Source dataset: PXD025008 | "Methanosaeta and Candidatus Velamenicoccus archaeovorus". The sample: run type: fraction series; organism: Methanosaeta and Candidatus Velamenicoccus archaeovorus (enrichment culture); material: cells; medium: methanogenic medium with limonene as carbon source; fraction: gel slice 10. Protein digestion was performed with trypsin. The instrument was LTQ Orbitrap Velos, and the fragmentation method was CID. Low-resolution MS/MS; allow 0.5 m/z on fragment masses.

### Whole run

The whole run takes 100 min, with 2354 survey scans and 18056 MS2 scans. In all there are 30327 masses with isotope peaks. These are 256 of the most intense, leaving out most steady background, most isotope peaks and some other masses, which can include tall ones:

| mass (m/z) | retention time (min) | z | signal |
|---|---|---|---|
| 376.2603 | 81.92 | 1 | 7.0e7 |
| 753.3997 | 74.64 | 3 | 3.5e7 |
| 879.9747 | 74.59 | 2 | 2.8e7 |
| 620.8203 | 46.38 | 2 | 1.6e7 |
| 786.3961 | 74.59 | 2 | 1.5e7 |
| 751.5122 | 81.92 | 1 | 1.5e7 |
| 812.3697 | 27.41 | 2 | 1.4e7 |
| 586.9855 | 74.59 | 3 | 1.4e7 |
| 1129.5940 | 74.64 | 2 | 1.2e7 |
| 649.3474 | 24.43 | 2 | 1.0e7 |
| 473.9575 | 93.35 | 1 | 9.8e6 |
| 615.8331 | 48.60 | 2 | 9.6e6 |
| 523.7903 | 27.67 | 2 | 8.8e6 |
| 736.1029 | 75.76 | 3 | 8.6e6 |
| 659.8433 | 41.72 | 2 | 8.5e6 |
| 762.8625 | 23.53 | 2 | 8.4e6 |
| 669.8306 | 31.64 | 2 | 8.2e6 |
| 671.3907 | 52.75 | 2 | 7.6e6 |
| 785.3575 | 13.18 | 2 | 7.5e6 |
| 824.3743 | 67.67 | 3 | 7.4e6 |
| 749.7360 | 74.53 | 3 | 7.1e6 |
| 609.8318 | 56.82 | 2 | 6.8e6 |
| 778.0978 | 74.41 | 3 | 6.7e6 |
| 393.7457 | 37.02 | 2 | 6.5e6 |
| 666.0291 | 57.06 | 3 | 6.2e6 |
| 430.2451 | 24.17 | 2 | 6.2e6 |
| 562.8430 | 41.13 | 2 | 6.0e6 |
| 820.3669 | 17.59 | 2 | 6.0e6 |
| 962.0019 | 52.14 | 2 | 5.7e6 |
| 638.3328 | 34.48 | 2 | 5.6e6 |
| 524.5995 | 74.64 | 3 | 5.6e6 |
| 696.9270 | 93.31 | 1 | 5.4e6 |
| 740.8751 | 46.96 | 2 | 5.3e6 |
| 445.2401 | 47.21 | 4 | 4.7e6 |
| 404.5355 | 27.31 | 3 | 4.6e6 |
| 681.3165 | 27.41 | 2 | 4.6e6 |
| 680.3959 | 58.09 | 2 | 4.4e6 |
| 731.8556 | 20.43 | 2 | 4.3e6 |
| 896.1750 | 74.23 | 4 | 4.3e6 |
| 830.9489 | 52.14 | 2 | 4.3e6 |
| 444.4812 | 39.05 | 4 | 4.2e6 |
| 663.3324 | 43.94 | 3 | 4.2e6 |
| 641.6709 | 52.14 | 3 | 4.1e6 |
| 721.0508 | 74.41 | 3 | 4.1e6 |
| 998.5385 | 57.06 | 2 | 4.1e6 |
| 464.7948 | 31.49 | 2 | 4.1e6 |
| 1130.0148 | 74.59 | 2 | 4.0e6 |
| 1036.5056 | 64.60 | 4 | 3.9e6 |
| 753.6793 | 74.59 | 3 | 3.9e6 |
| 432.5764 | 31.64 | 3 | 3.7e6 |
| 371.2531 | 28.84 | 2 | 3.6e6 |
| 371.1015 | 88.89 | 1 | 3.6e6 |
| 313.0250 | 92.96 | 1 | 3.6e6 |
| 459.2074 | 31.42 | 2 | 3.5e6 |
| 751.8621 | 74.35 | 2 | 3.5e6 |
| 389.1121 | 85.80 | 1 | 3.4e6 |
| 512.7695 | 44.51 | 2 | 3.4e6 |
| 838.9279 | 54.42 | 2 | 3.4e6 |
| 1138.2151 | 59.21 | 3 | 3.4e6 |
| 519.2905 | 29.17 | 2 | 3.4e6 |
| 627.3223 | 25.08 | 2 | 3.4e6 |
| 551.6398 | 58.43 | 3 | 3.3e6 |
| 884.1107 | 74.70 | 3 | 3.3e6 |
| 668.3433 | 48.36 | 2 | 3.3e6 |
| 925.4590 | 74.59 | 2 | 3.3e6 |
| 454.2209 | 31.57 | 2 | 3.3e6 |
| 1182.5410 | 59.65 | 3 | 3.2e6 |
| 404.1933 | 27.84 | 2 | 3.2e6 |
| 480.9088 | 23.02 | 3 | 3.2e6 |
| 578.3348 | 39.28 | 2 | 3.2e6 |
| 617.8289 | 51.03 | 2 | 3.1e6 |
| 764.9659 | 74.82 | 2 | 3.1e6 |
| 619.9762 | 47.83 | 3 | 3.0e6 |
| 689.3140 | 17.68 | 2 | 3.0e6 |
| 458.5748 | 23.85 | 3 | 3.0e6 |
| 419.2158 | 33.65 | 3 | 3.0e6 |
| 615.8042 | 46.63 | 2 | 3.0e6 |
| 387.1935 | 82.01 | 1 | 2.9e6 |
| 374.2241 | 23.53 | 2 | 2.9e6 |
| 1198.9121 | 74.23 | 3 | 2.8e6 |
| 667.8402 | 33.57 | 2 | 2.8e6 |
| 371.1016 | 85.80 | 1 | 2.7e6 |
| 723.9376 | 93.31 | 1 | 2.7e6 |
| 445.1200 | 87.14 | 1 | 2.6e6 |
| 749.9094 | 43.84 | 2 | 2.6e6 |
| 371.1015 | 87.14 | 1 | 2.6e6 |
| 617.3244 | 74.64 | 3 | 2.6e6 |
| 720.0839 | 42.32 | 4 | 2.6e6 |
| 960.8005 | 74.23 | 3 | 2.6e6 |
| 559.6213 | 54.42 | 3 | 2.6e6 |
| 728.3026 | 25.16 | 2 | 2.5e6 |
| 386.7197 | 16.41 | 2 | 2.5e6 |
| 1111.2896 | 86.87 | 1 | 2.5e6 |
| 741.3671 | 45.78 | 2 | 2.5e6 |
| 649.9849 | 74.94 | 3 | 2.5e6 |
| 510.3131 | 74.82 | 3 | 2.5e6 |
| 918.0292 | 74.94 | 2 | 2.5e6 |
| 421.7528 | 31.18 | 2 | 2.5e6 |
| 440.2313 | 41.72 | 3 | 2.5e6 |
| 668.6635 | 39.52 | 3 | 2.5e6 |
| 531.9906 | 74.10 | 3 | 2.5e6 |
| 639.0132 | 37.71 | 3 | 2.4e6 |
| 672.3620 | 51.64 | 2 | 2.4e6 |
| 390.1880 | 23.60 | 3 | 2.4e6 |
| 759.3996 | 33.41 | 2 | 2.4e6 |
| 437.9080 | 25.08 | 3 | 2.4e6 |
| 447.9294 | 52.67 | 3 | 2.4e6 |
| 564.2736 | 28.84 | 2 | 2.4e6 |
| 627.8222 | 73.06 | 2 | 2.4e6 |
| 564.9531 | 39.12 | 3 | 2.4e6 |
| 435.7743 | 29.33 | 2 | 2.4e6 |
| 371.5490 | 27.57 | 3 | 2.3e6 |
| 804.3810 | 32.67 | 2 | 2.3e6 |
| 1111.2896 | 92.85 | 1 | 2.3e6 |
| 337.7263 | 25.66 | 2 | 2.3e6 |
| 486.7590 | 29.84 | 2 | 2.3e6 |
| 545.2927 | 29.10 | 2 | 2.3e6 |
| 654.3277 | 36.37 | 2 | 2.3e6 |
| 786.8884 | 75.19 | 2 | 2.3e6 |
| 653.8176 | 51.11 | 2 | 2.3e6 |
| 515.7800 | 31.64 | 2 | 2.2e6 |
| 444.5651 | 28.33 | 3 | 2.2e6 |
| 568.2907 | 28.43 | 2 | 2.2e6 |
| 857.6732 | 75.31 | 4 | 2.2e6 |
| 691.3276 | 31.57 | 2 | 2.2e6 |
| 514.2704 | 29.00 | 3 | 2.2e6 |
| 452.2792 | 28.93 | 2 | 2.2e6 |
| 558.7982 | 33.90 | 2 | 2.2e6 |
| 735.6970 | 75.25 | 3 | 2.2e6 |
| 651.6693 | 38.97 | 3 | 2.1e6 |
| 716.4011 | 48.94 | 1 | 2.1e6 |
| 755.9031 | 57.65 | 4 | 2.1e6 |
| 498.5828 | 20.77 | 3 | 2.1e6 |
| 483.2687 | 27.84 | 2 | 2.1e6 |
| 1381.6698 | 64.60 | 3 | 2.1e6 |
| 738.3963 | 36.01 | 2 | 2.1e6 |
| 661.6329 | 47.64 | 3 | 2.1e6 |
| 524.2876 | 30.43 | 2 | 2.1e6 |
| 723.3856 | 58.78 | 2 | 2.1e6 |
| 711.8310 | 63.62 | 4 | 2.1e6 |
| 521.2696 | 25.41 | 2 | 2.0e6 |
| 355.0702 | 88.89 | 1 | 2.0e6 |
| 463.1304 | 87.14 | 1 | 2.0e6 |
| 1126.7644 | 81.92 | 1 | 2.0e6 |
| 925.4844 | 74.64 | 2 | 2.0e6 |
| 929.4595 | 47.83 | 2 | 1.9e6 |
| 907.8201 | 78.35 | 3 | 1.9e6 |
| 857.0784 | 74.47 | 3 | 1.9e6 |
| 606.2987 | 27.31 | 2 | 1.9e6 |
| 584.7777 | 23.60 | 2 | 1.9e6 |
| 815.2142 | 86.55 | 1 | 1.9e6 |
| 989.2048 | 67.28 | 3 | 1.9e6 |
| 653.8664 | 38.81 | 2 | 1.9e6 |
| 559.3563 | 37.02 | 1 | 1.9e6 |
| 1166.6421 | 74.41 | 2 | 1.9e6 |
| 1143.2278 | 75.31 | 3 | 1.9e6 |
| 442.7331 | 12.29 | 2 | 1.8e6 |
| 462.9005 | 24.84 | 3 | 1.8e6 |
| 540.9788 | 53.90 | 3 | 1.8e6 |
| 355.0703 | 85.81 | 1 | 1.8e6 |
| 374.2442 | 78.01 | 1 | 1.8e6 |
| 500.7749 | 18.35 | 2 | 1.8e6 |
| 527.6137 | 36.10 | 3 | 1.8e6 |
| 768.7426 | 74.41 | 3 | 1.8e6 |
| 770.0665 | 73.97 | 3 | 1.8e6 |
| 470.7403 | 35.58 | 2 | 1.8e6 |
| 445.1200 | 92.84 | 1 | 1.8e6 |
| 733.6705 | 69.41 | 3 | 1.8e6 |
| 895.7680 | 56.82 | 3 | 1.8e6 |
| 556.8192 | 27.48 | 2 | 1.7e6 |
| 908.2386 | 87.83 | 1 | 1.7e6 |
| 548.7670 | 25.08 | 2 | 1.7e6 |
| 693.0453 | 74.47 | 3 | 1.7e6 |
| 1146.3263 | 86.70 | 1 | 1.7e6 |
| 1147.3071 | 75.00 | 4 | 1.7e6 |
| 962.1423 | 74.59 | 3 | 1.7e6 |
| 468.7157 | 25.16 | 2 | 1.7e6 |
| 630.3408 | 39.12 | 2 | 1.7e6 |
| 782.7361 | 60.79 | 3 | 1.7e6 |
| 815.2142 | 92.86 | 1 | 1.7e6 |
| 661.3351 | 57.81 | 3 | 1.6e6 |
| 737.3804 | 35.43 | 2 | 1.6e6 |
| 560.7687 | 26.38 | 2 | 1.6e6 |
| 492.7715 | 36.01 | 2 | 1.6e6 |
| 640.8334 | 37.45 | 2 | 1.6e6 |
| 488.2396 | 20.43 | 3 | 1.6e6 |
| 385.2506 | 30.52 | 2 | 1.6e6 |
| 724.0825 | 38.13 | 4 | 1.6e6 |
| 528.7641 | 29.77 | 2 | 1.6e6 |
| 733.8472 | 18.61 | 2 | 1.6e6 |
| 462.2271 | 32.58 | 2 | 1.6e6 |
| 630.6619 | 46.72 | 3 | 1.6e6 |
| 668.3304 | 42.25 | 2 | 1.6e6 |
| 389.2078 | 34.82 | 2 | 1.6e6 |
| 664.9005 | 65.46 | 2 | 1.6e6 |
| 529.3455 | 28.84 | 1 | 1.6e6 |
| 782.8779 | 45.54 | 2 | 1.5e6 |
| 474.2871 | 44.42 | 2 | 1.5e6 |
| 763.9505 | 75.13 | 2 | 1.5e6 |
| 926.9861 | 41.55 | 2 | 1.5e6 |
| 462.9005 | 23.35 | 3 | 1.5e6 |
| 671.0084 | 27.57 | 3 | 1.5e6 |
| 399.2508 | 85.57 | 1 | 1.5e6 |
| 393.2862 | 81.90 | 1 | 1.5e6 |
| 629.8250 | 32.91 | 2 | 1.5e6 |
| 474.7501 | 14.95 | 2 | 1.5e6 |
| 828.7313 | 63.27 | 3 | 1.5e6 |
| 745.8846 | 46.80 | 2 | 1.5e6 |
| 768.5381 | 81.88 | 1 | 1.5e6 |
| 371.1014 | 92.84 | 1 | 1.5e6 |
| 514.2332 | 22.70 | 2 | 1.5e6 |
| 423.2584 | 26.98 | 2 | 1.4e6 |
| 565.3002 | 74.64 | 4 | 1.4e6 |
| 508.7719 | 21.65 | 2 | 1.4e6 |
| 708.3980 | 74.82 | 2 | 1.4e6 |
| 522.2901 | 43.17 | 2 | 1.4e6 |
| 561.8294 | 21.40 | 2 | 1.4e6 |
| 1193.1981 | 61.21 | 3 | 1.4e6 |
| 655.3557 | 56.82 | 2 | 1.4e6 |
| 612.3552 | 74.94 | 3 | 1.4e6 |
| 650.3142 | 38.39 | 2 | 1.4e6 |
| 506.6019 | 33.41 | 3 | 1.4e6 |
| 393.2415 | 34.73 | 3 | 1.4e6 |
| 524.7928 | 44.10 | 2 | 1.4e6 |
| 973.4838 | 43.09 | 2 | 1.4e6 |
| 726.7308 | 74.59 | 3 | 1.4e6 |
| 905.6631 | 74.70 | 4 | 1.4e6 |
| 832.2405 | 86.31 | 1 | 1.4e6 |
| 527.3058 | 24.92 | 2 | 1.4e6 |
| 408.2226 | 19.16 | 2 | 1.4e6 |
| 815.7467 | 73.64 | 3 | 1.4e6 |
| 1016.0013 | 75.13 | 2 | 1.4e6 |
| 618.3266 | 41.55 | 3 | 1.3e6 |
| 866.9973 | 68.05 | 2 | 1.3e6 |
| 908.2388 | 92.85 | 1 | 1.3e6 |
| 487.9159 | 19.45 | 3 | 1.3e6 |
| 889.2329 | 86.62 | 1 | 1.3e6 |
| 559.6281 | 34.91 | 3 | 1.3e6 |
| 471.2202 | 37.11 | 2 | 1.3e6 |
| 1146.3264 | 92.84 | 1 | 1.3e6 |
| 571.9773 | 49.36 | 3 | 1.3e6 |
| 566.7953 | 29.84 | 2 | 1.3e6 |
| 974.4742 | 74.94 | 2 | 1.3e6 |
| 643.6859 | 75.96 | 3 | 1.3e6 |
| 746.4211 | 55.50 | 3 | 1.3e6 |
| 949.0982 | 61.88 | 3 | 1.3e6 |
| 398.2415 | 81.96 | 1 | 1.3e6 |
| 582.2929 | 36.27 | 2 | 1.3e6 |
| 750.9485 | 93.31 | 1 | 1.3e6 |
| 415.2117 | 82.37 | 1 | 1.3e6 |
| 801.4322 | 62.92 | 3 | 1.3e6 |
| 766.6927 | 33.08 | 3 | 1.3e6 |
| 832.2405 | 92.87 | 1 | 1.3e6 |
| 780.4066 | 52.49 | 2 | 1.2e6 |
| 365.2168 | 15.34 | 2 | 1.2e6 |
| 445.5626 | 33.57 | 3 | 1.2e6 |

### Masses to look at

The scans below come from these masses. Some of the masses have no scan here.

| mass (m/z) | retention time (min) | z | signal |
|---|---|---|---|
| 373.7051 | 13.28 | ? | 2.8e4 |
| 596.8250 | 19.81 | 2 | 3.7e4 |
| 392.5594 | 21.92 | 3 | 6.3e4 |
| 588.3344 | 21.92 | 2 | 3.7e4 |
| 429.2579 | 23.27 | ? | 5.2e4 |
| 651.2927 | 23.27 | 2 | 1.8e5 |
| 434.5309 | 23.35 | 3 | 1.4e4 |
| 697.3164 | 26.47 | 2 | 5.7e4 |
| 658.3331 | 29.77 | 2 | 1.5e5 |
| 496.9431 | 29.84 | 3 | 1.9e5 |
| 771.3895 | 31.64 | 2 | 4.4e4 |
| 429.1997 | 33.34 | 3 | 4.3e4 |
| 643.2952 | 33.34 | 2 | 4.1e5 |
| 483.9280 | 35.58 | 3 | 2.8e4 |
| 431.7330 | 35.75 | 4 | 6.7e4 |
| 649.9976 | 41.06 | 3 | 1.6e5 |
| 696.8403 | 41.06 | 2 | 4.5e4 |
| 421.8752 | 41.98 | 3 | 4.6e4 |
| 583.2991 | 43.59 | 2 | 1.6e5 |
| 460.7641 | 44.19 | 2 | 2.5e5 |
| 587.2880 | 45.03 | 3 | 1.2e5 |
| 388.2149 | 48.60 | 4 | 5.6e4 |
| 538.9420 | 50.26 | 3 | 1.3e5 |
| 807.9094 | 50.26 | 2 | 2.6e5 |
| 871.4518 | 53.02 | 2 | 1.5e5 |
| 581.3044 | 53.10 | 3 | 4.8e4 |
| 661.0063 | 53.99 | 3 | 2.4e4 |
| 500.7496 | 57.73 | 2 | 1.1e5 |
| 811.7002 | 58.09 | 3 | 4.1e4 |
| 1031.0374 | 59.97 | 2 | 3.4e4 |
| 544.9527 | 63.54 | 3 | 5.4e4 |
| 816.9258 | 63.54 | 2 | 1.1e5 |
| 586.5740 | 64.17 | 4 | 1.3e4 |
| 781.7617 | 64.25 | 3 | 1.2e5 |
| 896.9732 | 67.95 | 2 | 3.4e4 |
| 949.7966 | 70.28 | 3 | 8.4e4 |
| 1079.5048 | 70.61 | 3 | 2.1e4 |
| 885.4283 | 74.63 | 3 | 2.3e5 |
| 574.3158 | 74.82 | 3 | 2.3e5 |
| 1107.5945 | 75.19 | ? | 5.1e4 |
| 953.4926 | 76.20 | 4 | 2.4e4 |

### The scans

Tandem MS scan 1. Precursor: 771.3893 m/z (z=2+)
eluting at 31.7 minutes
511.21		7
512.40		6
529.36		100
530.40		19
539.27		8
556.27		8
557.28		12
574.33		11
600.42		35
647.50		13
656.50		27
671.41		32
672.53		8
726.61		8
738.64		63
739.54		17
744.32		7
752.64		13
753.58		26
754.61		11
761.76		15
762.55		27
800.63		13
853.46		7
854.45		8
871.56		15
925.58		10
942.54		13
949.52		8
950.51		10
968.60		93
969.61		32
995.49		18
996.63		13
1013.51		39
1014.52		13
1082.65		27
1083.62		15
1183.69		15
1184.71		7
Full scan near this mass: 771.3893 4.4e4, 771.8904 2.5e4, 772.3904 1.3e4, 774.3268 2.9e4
Plausible peptides:
- MVGATNPAEAAPGSIR - 99%
Peak annotations:
y5	529.36
y10	968.60
b11	1013.51
y6	600.42
y10 isotope	969.61
b7 or y7	671.41
prec-H2O++	762.55
y11	1082.65
y14++	656.50
y5 isotope	530.40
b11-H2O	995.49
y12	1183.69
y9	871.56
y11 isotope	1083.62
b10	942.54
b11-H2O isotope	996.63
b11 isotope	1014.52
y8	800.63
b6-NH3	557.28
b6	574.33
b10-NH3	925.58
b6-H2O	556.27
y12 isotope	1184.71

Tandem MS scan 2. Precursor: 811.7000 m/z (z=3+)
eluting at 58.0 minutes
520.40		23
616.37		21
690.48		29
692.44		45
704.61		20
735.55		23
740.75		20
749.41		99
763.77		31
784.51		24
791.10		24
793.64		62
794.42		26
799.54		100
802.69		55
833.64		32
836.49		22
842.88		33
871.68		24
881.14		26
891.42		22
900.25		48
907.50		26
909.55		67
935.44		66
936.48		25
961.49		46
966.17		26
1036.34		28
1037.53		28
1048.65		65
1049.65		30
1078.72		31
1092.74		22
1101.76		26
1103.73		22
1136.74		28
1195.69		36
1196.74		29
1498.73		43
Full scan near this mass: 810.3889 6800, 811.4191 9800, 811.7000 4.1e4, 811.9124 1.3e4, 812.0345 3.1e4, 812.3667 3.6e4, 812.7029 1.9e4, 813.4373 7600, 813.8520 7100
Plausible peptides:
- GVASSTLGYAGGDGSFAWGGANSMGR - 90%
Peak annotations:
y17++	799.54
y8	749.41
y19++	909.55
y9	935.44
b20++	900.25
y7	692.44
b17	1498.73
b18++	842.88
y16++	763.77
b23++	1036.34
y20++	966.17
y18++	881.14
b10	907.50
b24++	1101.76
y9 isotope	936.48
b19++	871.68
y15++	735.55
b24-H2O++	1092.74
b9	836.49
y23++	1103.73
b7	616.37

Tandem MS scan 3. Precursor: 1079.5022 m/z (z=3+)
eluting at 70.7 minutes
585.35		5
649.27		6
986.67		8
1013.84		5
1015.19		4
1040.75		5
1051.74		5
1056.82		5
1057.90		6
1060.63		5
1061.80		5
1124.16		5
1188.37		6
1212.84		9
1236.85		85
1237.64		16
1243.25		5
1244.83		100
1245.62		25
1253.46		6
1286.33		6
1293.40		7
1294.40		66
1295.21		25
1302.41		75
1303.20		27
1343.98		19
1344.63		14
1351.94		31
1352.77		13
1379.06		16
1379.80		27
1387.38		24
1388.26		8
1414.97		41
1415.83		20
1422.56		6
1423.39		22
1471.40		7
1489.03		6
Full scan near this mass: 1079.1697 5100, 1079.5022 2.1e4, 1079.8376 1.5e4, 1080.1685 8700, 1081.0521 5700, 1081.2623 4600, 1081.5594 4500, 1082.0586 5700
Plausible peptides:
- M[+15.9949]FLAAVDPSGANYGMTLGDAEKDDVIFESR with an M+1 precursor - 55%
- MFLAAVDPSGANYGM[+15.9949]TLGDAEKDDVIFESR with an M+1 precursor - 35%
The doubt is over which residue is modified.
Peak annotations (first sequence):
y23++	1236.85
y24++	1294.40
y27++	1414.97
b27++ or y12	1423.39
y25++	1343.98
y26++	1379.06
y28++	1471.40
b6	649.27
y22++	1188.37

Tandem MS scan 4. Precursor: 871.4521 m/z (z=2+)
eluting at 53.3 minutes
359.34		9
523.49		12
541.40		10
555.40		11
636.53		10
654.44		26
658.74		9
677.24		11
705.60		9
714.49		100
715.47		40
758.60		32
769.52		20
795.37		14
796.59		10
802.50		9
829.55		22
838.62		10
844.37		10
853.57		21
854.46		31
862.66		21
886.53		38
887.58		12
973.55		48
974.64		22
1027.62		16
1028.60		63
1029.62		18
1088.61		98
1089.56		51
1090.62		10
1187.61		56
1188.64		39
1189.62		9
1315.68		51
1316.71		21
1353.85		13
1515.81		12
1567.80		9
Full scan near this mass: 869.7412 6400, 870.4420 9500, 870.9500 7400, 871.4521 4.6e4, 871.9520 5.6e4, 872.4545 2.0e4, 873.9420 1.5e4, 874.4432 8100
Plausible peptides:
- LISIQVDSGDPEELAR - 99%
Peak annotations:
y6	714.49
y10	1088.61
b10	1028.60
y11	1187.61
y10 isotope	1089.56
y12	1315.68
y9	973.55
y6 isotope	715.47
y11 isotope	1188.64
y8	886.53
y14++	758.60
b6	654.44
y9 isotope	974.64
y7	829.55
prec-H2O++	862.66
y12 isotope	1316.71
b7	769.52
b10 isotope	1029.62
y8 isotope	887.58
y14	1515.81
b5	555.40
b6-H2O	636.53
b8-H2O	838.62
b15	1567.80
y3	359.34

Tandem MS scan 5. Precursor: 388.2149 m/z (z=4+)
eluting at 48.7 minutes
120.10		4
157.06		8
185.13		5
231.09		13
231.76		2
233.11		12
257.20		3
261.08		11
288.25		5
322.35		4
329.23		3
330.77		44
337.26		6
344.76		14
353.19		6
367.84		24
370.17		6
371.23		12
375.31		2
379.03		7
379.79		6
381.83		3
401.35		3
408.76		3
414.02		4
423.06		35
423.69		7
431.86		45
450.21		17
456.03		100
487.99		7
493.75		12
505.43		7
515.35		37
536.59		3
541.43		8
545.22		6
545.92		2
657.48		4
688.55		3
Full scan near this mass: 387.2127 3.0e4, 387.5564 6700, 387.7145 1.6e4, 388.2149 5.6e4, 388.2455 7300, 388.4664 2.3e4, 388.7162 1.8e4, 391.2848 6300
Plausible peptides:
- AIKDLFQSADWKK - 99%
Peak annotations:
y11+++	456.03
y7++	431.86
y6++	367.84
b6++	344.76
y3++	231.09
y12+++	493.75
a2 or b3++	157.06
b5	541.43
y8++	505.43
b2	185.13
F immonium	120.10
y2-H2O	257.20
b7++	408.76
b6	688.55

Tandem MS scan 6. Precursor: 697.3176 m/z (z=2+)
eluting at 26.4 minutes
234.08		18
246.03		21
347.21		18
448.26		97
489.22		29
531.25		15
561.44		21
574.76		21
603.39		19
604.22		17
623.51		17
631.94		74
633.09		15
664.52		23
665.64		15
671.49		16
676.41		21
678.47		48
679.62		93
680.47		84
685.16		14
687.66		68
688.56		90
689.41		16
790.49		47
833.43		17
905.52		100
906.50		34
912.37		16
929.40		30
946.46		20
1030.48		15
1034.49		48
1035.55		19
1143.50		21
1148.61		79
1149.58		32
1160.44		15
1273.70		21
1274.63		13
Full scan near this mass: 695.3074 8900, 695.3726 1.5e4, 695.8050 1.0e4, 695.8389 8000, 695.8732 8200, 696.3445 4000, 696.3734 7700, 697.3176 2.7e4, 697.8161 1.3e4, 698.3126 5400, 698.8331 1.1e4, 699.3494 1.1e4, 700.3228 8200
Plausible peptides:
- MNNEDNDITLSK - 99%
Peak annotations:
y8	905.52
y4	448.26
prec-H2O++	688.56
y10	1148.61
y11++	631.94
y9	1034.49
y7	790.49
y8 isotope	906.50
y10 isotope	1149.58
b8-NH3	929.40
b4	489.22
y10++	574.76
b10-NH3	1143.50
b2	246.03
y5	561.44
y6	676.41
b8	946.46
y9 isotope	1035.55
y2	234.08
y3	347.21
b5	604.22
b7	833.43
b9-NH3	1030.48
b10	1160.44

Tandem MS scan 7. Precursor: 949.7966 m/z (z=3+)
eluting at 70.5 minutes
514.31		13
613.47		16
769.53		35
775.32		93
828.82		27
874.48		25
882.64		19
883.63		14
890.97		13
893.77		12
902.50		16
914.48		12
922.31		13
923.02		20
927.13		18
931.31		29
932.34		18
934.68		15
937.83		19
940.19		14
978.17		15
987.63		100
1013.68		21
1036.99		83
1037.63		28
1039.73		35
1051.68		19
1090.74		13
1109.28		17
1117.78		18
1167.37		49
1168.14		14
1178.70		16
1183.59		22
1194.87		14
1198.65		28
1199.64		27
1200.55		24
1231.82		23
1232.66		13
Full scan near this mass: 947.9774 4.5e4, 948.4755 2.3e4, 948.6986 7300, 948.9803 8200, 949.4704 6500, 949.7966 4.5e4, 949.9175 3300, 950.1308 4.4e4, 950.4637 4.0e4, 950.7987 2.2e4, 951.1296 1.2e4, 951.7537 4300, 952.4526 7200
Plausible peptides:
- GVMTAGLDMDSGKPVDMMQ[+0.9840]IGVVEPLR - 60%
Peak annotations:
b23++	1167.37
y7	769.53
b20++	1039.73
y8	882.64
y5	613.47
y22++	1194.87
y8 isotope	883.63
y4	514.31

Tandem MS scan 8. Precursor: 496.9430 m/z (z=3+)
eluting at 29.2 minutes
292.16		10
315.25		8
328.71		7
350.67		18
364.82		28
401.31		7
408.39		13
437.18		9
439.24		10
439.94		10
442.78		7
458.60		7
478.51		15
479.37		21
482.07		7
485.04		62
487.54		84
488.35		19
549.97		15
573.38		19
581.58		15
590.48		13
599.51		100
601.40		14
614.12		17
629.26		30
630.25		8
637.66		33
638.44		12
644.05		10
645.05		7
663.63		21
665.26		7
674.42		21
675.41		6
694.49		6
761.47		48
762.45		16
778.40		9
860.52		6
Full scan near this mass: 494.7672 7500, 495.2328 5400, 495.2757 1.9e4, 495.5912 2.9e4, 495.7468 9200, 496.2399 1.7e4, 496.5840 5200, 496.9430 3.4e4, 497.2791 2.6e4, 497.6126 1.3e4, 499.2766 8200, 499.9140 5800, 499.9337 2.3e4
Plausible peptides:
- YKVTHVSTGDILR - 99%
Peak annotations:
y11++	599.51
b9++	487.54
y7	761.47
b5	629.26
b6++	364.82
y6	674.42
y12++	663.63
y5	573.38
y7 isotope	762.45
y10++	549.97
b9-H2O++	478.51
b11++ or a5	601.40
y11-H2O++	590.48
b7++	408.39
b12+++	439.24
b2	292.16
b5++	315.25
b5 isotope	630.25
y3	401.31
y12+++	442.78
y6-H2O++	328.71
y8	860.52
y6 isotope	675.41

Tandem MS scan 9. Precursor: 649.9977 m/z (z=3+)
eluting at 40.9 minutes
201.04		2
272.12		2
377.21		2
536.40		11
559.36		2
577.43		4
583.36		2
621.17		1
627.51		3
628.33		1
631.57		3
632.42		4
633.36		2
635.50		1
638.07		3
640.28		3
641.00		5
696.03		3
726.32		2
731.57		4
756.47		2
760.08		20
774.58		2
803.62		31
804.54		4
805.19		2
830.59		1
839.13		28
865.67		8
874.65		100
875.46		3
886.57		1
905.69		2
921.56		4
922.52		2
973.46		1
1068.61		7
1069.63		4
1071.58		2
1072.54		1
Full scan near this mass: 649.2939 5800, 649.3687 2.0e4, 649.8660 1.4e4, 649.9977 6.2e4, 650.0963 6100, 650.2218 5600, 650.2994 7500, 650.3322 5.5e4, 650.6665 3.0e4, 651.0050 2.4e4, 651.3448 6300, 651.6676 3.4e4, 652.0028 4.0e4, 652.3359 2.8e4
Plausible peptides:
- SLAASGASMDEVANQIQKK - 90%
Peak annotations:
y17++	874.65
y15++	803.62
y16++	839.13
y14++	760.08
y15+++	536.40
y13++	731.57
y12++	696.03
y17+++	583.36
b3	272.12

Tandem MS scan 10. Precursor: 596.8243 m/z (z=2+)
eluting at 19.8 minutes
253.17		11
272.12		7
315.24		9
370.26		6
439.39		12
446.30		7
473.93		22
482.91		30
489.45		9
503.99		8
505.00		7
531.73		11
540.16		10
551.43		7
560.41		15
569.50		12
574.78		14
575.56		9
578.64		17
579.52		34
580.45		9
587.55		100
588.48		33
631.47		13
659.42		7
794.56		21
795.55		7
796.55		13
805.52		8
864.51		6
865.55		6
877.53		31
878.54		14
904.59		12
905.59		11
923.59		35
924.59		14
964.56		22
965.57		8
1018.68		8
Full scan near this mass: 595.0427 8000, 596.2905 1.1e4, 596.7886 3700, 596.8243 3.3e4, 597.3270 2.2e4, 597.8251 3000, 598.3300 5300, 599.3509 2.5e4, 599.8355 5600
Plausible peptides:
- LREYAATVGGR - 99%
Peak annotations:
prec-H2O++	587.55
y9	923.59
y8	794.56
y6	560.41
y9 isotope	924.59
y7	631.47
b8	904.59
b2-NH3	253.17
y5	489.45
b10	1018.68
b7	805.52
y8 isotope	795.55
y4-H2O	370.26

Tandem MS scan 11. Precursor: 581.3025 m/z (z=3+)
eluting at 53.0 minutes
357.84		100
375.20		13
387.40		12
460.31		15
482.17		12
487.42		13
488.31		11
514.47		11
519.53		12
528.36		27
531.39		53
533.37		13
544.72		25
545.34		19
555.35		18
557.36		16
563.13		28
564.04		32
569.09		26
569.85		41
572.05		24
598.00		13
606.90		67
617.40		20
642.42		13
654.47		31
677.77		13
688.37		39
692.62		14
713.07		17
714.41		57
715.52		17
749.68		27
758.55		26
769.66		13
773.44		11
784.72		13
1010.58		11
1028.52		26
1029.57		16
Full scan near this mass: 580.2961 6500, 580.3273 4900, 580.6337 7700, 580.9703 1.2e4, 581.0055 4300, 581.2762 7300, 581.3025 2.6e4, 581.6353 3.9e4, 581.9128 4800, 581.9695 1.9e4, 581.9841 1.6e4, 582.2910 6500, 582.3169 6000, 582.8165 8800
The same neutral mass as scan 4, in a different charge state and at about the same time. The peaks in common include scan 4's b5, b6, b10, y6 and y14++.
Plausible peptides:
- LISIQVDSGDPEELAR - 90%
Peak annotations:
y6++	357.84
y6	714.41
b6	654.47
b10	1028.52
y14++	758.55
y10++	544.72
y5	617.40
b5	555.35
y6 isotope	715.52
b10 isotope	1029.57
b13++	692.62
y9++	487.42
b15++	784.72
y4	488.31
b10-H2O	1010.58

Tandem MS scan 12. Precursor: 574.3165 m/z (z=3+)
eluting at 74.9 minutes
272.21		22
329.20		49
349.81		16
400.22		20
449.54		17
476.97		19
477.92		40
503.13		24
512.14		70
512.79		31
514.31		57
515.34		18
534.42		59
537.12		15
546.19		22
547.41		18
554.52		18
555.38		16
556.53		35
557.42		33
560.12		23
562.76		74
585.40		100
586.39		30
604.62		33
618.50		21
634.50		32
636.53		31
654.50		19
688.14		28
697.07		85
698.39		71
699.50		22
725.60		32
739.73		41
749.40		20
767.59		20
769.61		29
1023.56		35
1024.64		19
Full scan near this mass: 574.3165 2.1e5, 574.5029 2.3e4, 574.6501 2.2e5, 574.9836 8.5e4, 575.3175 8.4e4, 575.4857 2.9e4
Plausible peptides:
- ENPLTVLGQAIANAGPR - 99%
Peak annotations:
y6	585.40
b14++	697.07
y7	698.39
b10++	512.14
y11++	534.42
y5	514.31
y3	329.20
y15++	739.73
y10++	477.92
b10	1023.56
b12++	604.62
y13++	634.50
b15++	725.60
y6 isotope	586.39
y8	769.61
b14-H2O++	688.14
b11-H2O++	560.12
y2	272.21
y7 isotope	699.50
b7	767.59
y4	400.22
b7-H2O	749.40
b9++	476.97
b6	654.50
b10 isotope	1024.64
y5 isotope	515.34
y9++	449.54
y7++	349.81

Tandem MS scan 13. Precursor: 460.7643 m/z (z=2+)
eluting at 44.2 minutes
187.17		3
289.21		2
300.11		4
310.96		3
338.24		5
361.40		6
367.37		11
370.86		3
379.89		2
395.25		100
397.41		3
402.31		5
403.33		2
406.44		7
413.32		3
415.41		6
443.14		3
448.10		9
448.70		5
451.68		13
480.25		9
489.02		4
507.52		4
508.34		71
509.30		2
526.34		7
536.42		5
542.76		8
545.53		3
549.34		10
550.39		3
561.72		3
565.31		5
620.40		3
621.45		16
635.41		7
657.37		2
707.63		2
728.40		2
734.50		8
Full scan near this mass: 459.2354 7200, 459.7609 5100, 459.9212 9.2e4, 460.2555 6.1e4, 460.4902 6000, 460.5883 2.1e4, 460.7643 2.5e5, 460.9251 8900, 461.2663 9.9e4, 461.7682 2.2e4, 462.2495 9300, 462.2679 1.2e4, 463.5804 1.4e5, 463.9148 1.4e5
Plausible peptides:
- EGILLGYR - 99%
Peak annotations:
y3	395.25
y4	508.34
y5	621.45
prec-H2O++	451.68
y6	734.50
b5	526.34
b6-H2O	565.31
y2	338.24
b3	300.11
b2	187.17
b4	413.32
y4 isotope	509.30
b7-H2O	728.40

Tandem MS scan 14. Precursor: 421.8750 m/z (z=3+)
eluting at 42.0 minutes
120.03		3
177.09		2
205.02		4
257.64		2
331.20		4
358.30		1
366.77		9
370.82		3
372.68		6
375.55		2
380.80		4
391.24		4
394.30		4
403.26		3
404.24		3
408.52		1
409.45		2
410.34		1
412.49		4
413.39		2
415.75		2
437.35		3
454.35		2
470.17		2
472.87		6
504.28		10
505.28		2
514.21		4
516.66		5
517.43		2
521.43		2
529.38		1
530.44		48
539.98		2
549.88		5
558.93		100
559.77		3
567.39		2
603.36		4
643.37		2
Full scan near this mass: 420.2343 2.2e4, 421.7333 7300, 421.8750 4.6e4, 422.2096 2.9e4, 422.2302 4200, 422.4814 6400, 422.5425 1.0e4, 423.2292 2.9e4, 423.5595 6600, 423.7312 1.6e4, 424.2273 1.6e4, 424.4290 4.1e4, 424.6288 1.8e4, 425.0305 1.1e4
Plausible peptides:
- FGN[+0.9840]GHFVLSER - 98%
Peak annotations:
y10++	558.93
y9++	530.44
y4	504.28
y6-H2O++	366.77
y8++	472.87
b2	205.02
y5	603.36
b7++	380.80
b5	514.21
b6++	331.20
y3	391.24
b8++	437.35
a2	177.09
y4 isotope	505.28

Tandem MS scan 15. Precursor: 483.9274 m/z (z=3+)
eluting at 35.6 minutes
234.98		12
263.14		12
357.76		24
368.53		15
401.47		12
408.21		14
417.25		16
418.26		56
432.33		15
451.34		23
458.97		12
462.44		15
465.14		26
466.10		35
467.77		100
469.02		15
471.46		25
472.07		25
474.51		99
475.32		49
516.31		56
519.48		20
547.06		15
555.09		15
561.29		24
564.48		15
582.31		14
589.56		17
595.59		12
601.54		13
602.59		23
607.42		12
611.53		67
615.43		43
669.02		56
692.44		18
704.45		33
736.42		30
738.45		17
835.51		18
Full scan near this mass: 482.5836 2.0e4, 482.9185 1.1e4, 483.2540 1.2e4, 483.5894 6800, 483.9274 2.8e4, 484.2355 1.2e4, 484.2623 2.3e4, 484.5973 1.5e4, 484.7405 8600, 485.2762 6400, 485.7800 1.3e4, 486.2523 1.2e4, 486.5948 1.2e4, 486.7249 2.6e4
Plausible peptides:
- HAIATIEVVDEPR - 90%
Peak annotations:
b9++	467.77
b8++	418.26
y4	516.31
y5	615.43
b7	736.42
y6++	357.76
b8	835.51
b9-H2O++	458.97
y3	401.47
b6	607.42

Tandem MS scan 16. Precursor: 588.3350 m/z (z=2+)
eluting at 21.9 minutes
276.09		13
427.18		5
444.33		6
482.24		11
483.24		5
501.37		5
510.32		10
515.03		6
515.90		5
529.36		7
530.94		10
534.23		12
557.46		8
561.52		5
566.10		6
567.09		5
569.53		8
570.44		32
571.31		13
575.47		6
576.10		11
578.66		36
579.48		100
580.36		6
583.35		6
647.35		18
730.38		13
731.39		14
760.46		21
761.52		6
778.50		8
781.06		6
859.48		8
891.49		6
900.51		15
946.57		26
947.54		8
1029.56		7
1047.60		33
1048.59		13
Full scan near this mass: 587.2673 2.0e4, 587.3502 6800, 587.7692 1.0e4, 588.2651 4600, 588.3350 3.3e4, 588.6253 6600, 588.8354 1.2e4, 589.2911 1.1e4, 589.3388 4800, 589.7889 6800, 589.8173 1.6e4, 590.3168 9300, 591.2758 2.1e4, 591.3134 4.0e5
Plausible peptides:
- KTSVLLEETR - 99%
Peak annotations:
prec-H2O++	579.48
y9	1047.60
y8	946.57
y6	760.46
y5	647.35
b8	900.51
y2	276.09
y9 isotope	1048.59
y4	534.23
y7	859.48
y8 isotope	947.54
y9-H2O	1029.56
b5	529.36
y6 isotope	761.52

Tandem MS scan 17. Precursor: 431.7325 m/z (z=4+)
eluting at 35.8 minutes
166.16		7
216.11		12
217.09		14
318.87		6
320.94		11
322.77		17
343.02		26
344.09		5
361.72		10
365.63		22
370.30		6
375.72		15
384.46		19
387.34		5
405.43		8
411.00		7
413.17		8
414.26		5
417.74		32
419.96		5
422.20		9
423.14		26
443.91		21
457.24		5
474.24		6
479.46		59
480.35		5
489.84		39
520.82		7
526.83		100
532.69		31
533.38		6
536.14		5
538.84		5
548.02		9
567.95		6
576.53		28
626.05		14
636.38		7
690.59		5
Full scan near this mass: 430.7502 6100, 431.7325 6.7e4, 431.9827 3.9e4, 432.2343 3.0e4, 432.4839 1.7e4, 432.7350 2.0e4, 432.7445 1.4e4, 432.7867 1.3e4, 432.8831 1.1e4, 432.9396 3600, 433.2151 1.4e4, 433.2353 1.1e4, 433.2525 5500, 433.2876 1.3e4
Plausible peptides:
- KESEVGHAIEAIERR - 99%
Peak annotations:
y8++	479.46
y13+++	489.84
y11+++	417.74
y14+++	532.69
y10++ or b11++	576.53
y9+++	365.63
y7++	443.91
b7++	384.46
y5++	322.77
y11++	626.05
y9++	548.02
y2++	166.16
b4	474.24
y6++	387.34
b8++	419.96
y12++	690.59
b4-NH3	457.24

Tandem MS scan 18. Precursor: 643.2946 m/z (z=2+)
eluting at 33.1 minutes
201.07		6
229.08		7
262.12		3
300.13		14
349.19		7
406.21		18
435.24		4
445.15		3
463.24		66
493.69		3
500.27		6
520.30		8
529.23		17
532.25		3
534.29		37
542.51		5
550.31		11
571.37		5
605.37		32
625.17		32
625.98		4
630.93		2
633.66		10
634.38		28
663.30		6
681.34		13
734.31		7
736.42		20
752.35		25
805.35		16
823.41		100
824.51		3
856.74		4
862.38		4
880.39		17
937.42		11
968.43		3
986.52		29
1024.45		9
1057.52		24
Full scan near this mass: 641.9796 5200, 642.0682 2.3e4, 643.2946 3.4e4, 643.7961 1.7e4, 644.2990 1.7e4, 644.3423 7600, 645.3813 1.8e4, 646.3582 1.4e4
Plausible peptides:
- DIAYSMAAGGSSR - 99%
Peak annotations:
y9	823.41
y5 or b4	463.24
y6	534.29
y7	605.37
y10	986.52
prec-H2O++	634.38
b7	752.35
y11	1057.52
y8	736.42
y4	406.21
y11++	529.23
b9	880.39
b8-H2O or y9-H2O	805.35
b3	300.13
b6	681.34
b10	937.42
b5	550.31
b11	1024.45
y11-H2O++	520.30
b2	229.08
b7-H2O	734.31
y3	349.19
b6-H2O	663.30
a2	201.07
a4	435.24
b9-H2O	862.38
y10-H2O	968.43
y2	262.12
y10++	493.69
y9 isotope	824.51
b5-H2O	532.25

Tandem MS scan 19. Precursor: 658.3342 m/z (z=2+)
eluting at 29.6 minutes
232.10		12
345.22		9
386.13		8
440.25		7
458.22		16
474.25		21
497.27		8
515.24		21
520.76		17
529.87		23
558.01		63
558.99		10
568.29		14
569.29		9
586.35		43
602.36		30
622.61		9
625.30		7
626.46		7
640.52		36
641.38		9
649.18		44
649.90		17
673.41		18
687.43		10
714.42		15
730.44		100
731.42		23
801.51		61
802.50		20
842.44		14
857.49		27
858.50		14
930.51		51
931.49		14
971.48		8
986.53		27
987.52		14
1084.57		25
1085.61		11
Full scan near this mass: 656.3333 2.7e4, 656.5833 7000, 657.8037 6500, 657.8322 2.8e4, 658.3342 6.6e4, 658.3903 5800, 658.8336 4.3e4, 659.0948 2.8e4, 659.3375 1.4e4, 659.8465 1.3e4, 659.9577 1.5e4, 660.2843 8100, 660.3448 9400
Plausible peptides:
- SGLQEAGAQELGR - 99%
Peak annotations:
y7	730.44
y8	801.51
y9	930.51
prec-H2O++	649.18
b6	586.35
y5	602.36
b11	1084.57
y7 isotope	731.42
y10++	529.87
b5	515.24
y4	474.25
y8 isotope	802.50
y6	673.41
b8	714.42
b6-H2O	568.29
b9	842.44
y9 isotope	931.49
y2	232.10
b11 isotope	1085.61
y3	345.22
b10	971.48
b5-H2O	497.27
b4	386.13
b7-NH3	626.46
b7-H2O	625.30

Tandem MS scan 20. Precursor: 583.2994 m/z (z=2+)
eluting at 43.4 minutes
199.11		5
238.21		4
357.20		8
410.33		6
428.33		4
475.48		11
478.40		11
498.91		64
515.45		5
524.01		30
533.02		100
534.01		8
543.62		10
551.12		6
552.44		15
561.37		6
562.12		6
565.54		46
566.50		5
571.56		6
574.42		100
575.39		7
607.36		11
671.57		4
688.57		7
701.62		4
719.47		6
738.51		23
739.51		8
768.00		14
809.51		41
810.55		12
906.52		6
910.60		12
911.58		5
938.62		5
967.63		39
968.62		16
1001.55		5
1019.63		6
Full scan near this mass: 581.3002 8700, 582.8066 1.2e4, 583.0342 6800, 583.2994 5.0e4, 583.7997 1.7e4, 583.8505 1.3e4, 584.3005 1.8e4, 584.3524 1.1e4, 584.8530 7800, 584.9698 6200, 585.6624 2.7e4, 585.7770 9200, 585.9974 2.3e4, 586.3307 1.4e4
Plausible peptides:
- TPGTAMEFALK - 99%
Peak annotations:
prec-H2O++	574.42
y10++	533.02
y7	809.51
y9	967.63
y10-H2O++	524.01
y6	738.51
y9 isotope	968.62
y7 isotope	810.55
y8	910.60
y5	607.36
y9-H2O++	475.48
y4	478.40
b4	357.20
y6 isotope	739.51
b10	1019.63
b5-H2O	410.33
b9	906.52
b10-H2O	1001.55
y8 isotope	911.58
b2	199.11
b5	428.33
b3-H2O	238.21

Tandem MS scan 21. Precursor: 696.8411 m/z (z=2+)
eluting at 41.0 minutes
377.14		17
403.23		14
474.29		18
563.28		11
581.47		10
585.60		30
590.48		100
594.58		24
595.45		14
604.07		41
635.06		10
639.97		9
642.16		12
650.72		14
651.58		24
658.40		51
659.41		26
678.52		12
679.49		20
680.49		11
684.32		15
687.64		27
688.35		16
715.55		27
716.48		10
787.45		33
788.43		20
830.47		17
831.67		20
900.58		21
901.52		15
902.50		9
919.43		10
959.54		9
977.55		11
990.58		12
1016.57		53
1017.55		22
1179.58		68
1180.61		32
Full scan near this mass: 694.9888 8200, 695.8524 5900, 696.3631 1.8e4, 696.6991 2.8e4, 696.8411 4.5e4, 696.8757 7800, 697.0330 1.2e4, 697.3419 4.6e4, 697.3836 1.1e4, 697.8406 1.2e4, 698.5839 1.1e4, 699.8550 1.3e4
Plausible peptides:
- NVYGEDQLALDR - 99%
Peak annotations:
y10++	590.48
y10	1179.58
y9	1016.57
y10 isotope	1180.61
y6	715.55
y9 isotope	1017.55
y4	474.29
y7	830.47
b3	377.14
y3	403.23
b9	990.58
b5	563.28
b8	919.43
y6 isotope	716.48
y11++	639.97
y8	959.54

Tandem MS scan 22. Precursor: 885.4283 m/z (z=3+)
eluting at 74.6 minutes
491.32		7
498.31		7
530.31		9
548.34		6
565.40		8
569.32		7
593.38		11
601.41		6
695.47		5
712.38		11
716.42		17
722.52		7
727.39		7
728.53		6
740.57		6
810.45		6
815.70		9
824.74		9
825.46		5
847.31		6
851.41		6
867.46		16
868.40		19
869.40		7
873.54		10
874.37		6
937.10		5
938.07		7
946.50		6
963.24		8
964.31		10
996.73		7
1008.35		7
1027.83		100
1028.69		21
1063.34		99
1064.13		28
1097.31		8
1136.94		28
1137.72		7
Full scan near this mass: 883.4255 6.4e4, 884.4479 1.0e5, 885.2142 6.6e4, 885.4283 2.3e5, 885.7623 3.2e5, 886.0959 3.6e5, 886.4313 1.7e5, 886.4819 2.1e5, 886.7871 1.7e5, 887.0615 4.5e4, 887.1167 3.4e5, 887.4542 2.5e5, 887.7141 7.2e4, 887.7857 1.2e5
Plausible peptides:
- [-17.0265]-QVTAFAPGDGAIGFIDEHDEVLVDR - 90%
Peak annotations:
y19++ or b20++	1027.83
y20++	1063.34
y21++	1136.94
y6-H2O	712.38
b5	530.31
y23+++	815.70
b19++	963.24
a8	727.39

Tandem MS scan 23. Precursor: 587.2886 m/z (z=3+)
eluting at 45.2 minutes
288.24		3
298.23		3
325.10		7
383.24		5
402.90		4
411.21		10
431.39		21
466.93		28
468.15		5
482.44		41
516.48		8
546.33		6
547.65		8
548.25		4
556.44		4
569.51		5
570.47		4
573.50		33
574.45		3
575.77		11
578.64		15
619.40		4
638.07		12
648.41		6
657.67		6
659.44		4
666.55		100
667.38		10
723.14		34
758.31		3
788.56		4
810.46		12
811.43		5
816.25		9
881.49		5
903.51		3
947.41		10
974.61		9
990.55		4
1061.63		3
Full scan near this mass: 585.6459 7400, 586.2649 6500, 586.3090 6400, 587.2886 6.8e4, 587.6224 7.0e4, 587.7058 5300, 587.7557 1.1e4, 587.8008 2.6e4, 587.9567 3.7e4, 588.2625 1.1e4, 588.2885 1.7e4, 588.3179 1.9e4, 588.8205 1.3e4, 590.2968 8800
Plausible peptides:
- EWIGENVAGRPNFDR - 99%
Peak annotations:
y12++	666.55
y13+++	482.44
y13++	723.14
y10++	573.50
y8++	466.93
y7++	431.39
b7-H2O	810.46
y11++	638.07
b3-H2O	411.21
y14++	816.25
b10-H2O++	547.65
y9++	516.48
y5	648.41
b7-H2O isotope	811.43
b8-H2O	881.49
y6++	402.90
b2-H2O	298.23

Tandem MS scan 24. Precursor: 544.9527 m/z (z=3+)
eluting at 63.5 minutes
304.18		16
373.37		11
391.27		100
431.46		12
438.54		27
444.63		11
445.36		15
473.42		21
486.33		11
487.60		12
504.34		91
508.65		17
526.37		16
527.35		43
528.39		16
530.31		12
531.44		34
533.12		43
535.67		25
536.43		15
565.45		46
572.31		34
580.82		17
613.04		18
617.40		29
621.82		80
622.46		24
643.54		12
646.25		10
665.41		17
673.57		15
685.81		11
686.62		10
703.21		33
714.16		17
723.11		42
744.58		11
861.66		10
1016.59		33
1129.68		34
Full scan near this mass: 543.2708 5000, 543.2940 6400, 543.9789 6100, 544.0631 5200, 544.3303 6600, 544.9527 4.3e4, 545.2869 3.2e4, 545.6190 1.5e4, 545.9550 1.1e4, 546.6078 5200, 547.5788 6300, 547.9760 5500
Plausible peptides:
- STVGQVSLDELLSER - 99%
Peak annotations:
y3	391.27
y4	504.34
b12++	621.82
b11++	565.45
y13++	723.11
y9++	531.44
b11	1129.68
b6	572.31
b10	1016.59
y5	617.40
b5	473.42
b12-H2O++	613.04
b13++	665.41
y10++	580.82
y13-H2O++	714.16
y2	304.18
y12++	673.57
y7++	431.46
y4-H2O	486.33
b9++	444.63

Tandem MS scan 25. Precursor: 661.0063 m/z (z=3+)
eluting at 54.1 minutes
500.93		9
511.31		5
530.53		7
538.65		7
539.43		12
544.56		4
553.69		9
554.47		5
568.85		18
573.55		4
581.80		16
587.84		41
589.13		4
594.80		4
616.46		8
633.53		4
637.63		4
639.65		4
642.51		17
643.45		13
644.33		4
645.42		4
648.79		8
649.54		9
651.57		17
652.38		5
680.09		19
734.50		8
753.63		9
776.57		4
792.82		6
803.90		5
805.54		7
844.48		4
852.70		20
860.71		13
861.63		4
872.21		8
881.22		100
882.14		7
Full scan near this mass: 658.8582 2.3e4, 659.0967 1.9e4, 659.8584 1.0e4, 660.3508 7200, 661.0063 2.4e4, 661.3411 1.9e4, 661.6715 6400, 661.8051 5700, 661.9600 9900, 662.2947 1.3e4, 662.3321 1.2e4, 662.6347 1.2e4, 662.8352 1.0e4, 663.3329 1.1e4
Plausible peptides:
- GYGPTFGLSEKEVEQIAR - 99%
Peak annotations:
y16++	881.22
y16+++	587.84
y15++	852.70
y12++	680.09
y15+++	568.85
y11++	651.57
y13++	753.63
y5	616.46
y7	844.48
y10++	594.80

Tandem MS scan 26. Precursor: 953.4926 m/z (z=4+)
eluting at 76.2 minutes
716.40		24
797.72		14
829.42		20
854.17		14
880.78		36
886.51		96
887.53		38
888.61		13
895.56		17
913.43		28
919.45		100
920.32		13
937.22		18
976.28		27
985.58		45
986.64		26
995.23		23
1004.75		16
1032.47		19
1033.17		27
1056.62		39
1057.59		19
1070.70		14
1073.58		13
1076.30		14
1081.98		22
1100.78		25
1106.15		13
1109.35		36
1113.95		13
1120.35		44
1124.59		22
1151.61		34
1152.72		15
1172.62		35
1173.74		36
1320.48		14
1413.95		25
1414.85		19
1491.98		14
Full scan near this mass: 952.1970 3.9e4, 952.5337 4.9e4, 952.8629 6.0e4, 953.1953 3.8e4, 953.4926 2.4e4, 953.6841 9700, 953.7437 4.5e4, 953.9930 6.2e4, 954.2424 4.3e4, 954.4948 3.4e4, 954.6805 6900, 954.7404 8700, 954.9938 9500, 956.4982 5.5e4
Plausible peptides:
- GIANVATGFLEVPQTIGQEWKESNNAAVGIFAGFFK - 90%
Peak annotations:
y8	886.51
y9	985.58
y10	1056.62
y8 isotope	887.53
y24+++	880.78
b12	1172.62
y9 isotope	986.64
b27++	1413.95
y20++	1100.78
y6	716.40
y7	829.42
y10 isotope	1057.59
y24++	1320.48
b29++	1491.98
b11	1073.58

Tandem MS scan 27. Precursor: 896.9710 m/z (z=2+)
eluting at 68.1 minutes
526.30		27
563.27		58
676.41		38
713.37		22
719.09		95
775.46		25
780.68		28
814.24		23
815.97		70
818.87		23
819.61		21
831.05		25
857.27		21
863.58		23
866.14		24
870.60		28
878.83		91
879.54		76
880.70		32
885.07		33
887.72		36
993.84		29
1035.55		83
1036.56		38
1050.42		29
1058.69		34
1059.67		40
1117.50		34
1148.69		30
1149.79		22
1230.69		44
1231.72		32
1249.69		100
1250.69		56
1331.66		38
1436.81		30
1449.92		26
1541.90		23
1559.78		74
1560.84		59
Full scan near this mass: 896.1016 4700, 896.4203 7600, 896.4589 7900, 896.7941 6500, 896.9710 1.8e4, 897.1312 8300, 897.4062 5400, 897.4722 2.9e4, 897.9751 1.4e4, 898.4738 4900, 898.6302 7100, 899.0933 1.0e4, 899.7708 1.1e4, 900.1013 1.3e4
Plausible peptides:
- NTQTVTIEMVLTEVKS - 99%
Peak annotations:
y11	1249.69
y9	1035.55
b14	1559.78
b14 isotope	1560.84
y5	563.27
y11 isotope	1250.69
b11	1230.69
y6	676.41
y9 isotope	1036.56
b12	1331.66
prec-H2O++	887.72
b10	1117.50
b11 isotope	1231.72
y10	1148.69
y14-H2O++	780.68
b5-H2O	526.30
y13	1449.92
y7	775.46
y15-H2O++	831.05
b14-H2O	1541.90
y10 isotope	1149.79

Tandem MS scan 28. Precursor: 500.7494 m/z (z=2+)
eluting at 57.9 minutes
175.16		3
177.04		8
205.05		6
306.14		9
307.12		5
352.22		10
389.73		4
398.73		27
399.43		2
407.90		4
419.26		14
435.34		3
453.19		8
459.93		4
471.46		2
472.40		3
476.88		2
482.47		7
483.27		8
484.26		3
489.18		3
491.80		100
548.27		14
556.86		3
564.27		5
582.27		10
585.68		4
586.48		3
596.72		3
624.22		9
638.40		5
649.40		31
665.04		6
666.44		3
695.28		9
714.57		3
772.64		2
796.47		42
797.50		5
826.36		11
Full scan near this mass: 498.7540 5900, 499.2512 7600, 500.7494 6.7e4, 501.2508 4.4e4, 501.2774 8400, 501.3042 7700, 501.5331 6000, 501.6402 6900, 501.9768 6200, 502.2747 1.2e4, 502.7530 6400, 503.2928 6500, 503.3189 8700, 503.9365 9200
Plausible peptides:
- GFFTEIMR - 99%
Peak annotations:
prec-H2O++	491.80
y6	796.47
y5	649.40
y6++	398.73
y4	548.27
y3	419.26
b7	826.36
b5	582.27
b3	352.22
b6	695.28
y2	306.14
a2	177.04
b4	453.19
b2	205.05
b5-H2O	564.27
y6 isotope	797.50
y1	175.16
y7++	472.40

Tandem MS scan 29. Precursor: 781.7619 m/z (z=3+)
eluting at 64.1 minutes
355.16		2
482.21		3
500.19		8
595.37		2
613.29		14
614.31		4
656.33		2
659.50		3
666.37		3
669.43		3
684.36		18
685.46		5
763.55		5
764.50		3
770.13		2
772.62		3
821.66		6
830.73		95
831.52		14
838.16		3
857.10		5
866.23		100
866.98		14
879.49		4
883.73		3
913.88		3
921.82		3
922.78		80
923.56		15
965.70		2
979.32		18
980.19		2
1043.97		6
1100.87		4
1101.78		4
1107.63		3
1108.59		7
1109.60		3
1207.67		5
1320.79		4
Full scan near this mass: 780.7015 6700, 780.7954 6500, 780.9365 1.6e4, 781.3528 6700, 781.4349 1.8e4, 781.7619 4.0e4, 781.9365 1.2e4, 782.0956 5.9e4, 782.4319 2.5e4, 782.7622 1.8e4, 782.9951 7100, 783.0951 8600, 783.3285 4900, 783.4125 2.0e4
Plausible peptides:
- AADELLAPNFALHTPLPSAPGIK - 90%
Peak annotations:
y17++	866.23
y16++	830.73
y18++	922.78
b7	684.36
y19++	979.32
b6	613.29
b5	500.19
b7 isotope	685.46
y17-H2O++	857.10
b6 isotope	614.31
y9	879.49
y7	669.43
b5-H2O	482.21
b7-H2O	666.37
b16++	838.16
b6-H2O	595.37
a7	656.33
b19++	965.70

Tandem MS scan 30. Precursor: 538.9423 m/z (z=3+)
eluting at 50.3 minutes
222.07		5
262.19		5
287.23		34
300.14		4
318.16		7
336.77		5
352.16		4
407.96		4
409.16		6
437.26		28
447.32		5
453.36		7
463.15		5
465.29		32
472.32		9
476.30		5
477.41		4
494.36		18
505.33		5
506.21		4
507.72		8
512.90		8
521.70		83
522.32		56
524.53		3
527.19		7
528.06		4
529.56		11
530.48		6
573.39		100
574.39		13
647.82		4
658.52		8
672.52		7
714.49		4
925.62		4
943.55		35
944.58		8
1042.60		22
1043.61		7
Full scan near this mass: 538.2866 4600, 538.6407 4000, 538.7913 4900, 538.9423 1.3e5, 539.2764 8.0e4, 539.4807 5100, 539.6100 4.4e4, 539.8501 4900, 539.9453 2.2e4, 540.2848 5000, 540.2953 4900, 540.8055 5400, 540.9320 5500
Plausible peptides:
- IWLEGDTQVPVDSR - 90%
Peak annotations:
y5	573.39
b9++	521.70
b8	943.55
y5++	287.23
b9	1042.60
y5 isotope	574.39
b8++	472.32
b9-H2O++	512.90
y12++	658.52
b8 isotope	944.58
b9 isotope	1043.61
y6	672.52
y2	262.19
y6++	336.77
y4	476.30
b6	714.49

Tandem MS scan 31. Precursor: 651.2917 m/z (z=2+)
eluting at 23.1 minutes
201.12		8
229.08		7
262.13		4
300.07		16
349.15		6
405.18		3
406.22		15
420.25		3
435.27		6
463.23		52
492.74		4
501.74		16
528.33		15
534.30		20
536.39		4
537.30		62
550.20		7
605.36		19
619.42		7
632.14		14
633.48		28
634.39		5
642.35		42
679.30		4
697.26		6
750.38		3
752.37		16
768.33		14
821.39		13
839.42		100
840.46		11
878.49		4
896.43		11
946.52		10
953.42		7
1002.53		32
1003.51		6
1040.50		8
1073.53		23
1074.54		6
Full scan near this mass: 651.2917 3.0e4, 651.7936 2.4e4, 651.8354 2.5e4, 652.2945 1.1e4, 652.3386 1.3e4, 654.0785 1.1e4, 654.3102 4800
Against scan 18, the neutral mass is about 15.99 Da heavier. The peaks in common include that scan's b2, b3, b5, y2, y3, y4, y6 and y7. Moved by the same mass: that scan's b6 to 697.26, b7 to 768.33, b9 to 896.43, b10 to 953.42, b11 to 1040.50.
Plausible peptides:
- DIAYSM[+15.9949]AAGGSSR - 99%
Peak annotations:
y9	839.42
y11++	537.30
y5 or b4	463.23
prec-H2O++	642.35
y10	1002.53
y11	1073.53
y6	534.30
y7	605.36
b3	300.07
y10++	501.74
y8	752.37
y11-H2O++	528.33
y4	406.22
b7	768.33
b8-H2O or y9-H2O	821.39
y9 isotope	840.46
b9	896.43
a2	201.12
b11	1040.50
b10	953.42
b2	229.08
b5	550.20
y10 isotope	1003.51
b6	697.26
y3	349.15
y11 isotope	1074.54
a4	435.27
y2	262.13
y10-H2O++	492.74
b6-H2O	679.30
b9-H2O	878.49
y9++	420.25
b7-H2O	750.38

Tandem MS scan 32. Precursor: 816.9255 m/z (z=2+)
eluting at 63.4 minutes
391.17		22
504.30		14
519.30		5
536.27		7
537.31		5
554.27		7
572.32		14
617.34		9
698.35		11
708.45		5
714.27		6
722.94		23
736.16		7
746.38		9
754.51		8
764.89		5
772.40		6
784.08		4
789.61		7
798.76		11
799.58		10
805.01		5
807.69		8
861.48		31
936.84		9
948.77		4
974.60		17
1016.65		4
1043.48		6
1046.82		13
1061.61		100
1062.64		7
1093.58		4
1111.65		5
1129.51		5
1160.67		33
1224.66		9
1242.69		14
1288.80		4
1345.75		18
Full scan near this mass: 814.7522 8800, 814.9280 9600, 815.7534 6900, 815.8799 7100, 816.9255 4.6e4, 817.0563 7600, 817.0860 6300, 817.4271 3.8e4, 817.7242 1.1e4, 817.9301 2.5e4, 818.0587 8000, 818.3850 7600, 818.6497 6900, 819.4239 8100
Same neutral mass as scan 24, at another charge and at about the same time. Shared peaks include that scan's b6, b10, b11, y3, y4, y5 and y13++.
Plausible peptides:
- STVGQVSLDELLSER - 99%
Peak annotations:
y9	1061.61
y10	1160.67
y7	861.48
y13++	722.94
y3	391.17
y12	1345.75
y8	974.60
b6	572.32
b12	1242.69
y4	504.30
b12-H2O	1224.66
y5	617.34
y6	746.38
b8-H2O	754.51
y9 isotope	1062.64
b6-H2O	554.27
b8	772.40
y9-H2O	1043.48
b11-H2O	1111.65
b11	1129.51
b10	1016.65
y11	1288.80

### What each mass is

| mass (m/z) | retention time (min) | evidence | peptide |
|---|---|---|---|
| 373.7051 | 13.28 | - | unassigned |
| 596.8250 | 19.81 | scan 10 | LREYAATVGGR |
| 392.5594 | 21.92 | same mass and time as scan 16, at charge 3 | KTSVLLEETR |
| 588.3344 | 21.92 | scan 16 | KTSVLLEETR |
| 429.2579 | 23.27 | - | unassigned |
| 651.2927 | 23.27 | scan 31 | DIAYSM[+15.9949]AAGGSSR |
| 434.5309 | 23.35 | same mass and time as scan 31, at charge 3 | DIAYSM[+15.9949]AAGGSSR |
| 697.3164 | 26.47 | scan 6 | MNNEDNDITLSK |
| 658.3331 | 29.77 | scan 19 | SGLQEAGAQELGR |
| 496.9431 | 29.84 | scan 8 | YKVTHVSTGDILR |
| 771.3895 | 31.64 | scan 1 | MVGATNPAEAAPGSIR |
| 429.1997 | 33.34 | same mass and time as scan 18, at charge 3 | DIAYSMAAGGSSR |
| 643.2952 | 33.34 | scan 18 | DIAYSMAAGGSSR |
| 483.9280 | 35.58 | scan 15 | HAIATIEVVDEPR |
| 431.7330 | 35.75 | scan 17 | KESEVGHAIEAIERR |
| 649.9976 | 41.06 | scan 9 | SLAASGASMDEVANQIQKK |
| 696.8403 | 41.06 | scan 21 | NVYGEDQLALDR |
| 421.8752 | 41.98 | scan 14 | FGN[+0.9840]GHFVLSER |
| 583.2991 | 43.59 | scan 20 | TPGTAMEFALK |
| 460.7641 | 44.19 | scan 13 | EGILLGYR |
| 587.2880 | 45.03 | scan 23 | EWIGENVAGRPNFDR |
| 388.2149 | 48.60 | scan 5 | AIKDLFQSADWKK |
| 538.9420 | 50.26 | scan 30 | IWLEGDTQVPVDSR |
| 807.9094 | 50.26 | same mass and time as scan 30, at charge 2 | IWLEGDTQVPVDSR |
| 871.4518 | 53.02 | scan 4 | LISIQVDSGDPEELAR |
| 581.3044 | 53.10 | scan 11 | LISIQVDSGDPEELAR |
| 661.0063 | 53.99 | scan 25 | GYGPTFGLSEKEVEQIAR |
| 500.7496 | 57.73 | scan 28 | GFFTEIMR |
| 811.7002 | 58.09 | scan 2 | GVASSTLGYAGGDGSFAWGGANSMGR |
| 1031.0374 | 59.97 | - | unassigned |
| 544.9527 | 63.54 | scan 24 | STVGQVSLDELLSER |
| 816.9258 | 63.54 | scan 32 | STVGQVSLDELLSER |
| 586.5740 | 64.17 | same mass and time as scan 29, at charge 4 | AADELLAPNFALHTPLPSAPGIK |
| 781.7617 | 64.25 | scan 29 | AADELLAPNFALHTPLPSAPGIK |
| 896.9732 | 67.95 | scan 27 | NTQTVTIEMVLTEVKS |
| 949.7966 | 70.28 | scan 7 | GVMTAGLDMDSGKPVDMMQ[+0.9840]IGVVEPLR (uncertain) |
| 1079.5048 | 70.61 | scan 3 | M[+15.9949]FLAAVDPSGANYGMTLGDAEKDDVIFESR with an M+1 precursor (site uncertain) |
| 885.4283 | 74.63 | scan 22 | [-17.0265]-QVTAFAPGDGAIGFIDEHDEVLVDR |
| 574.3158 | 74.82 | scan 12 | ENPLTVLGQAIANAGPR |
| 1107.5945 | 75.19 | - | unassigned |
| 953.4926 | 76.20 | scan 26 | GIANVATGFLEVPQTIGQEWKESNNAAVGIFAGFFK |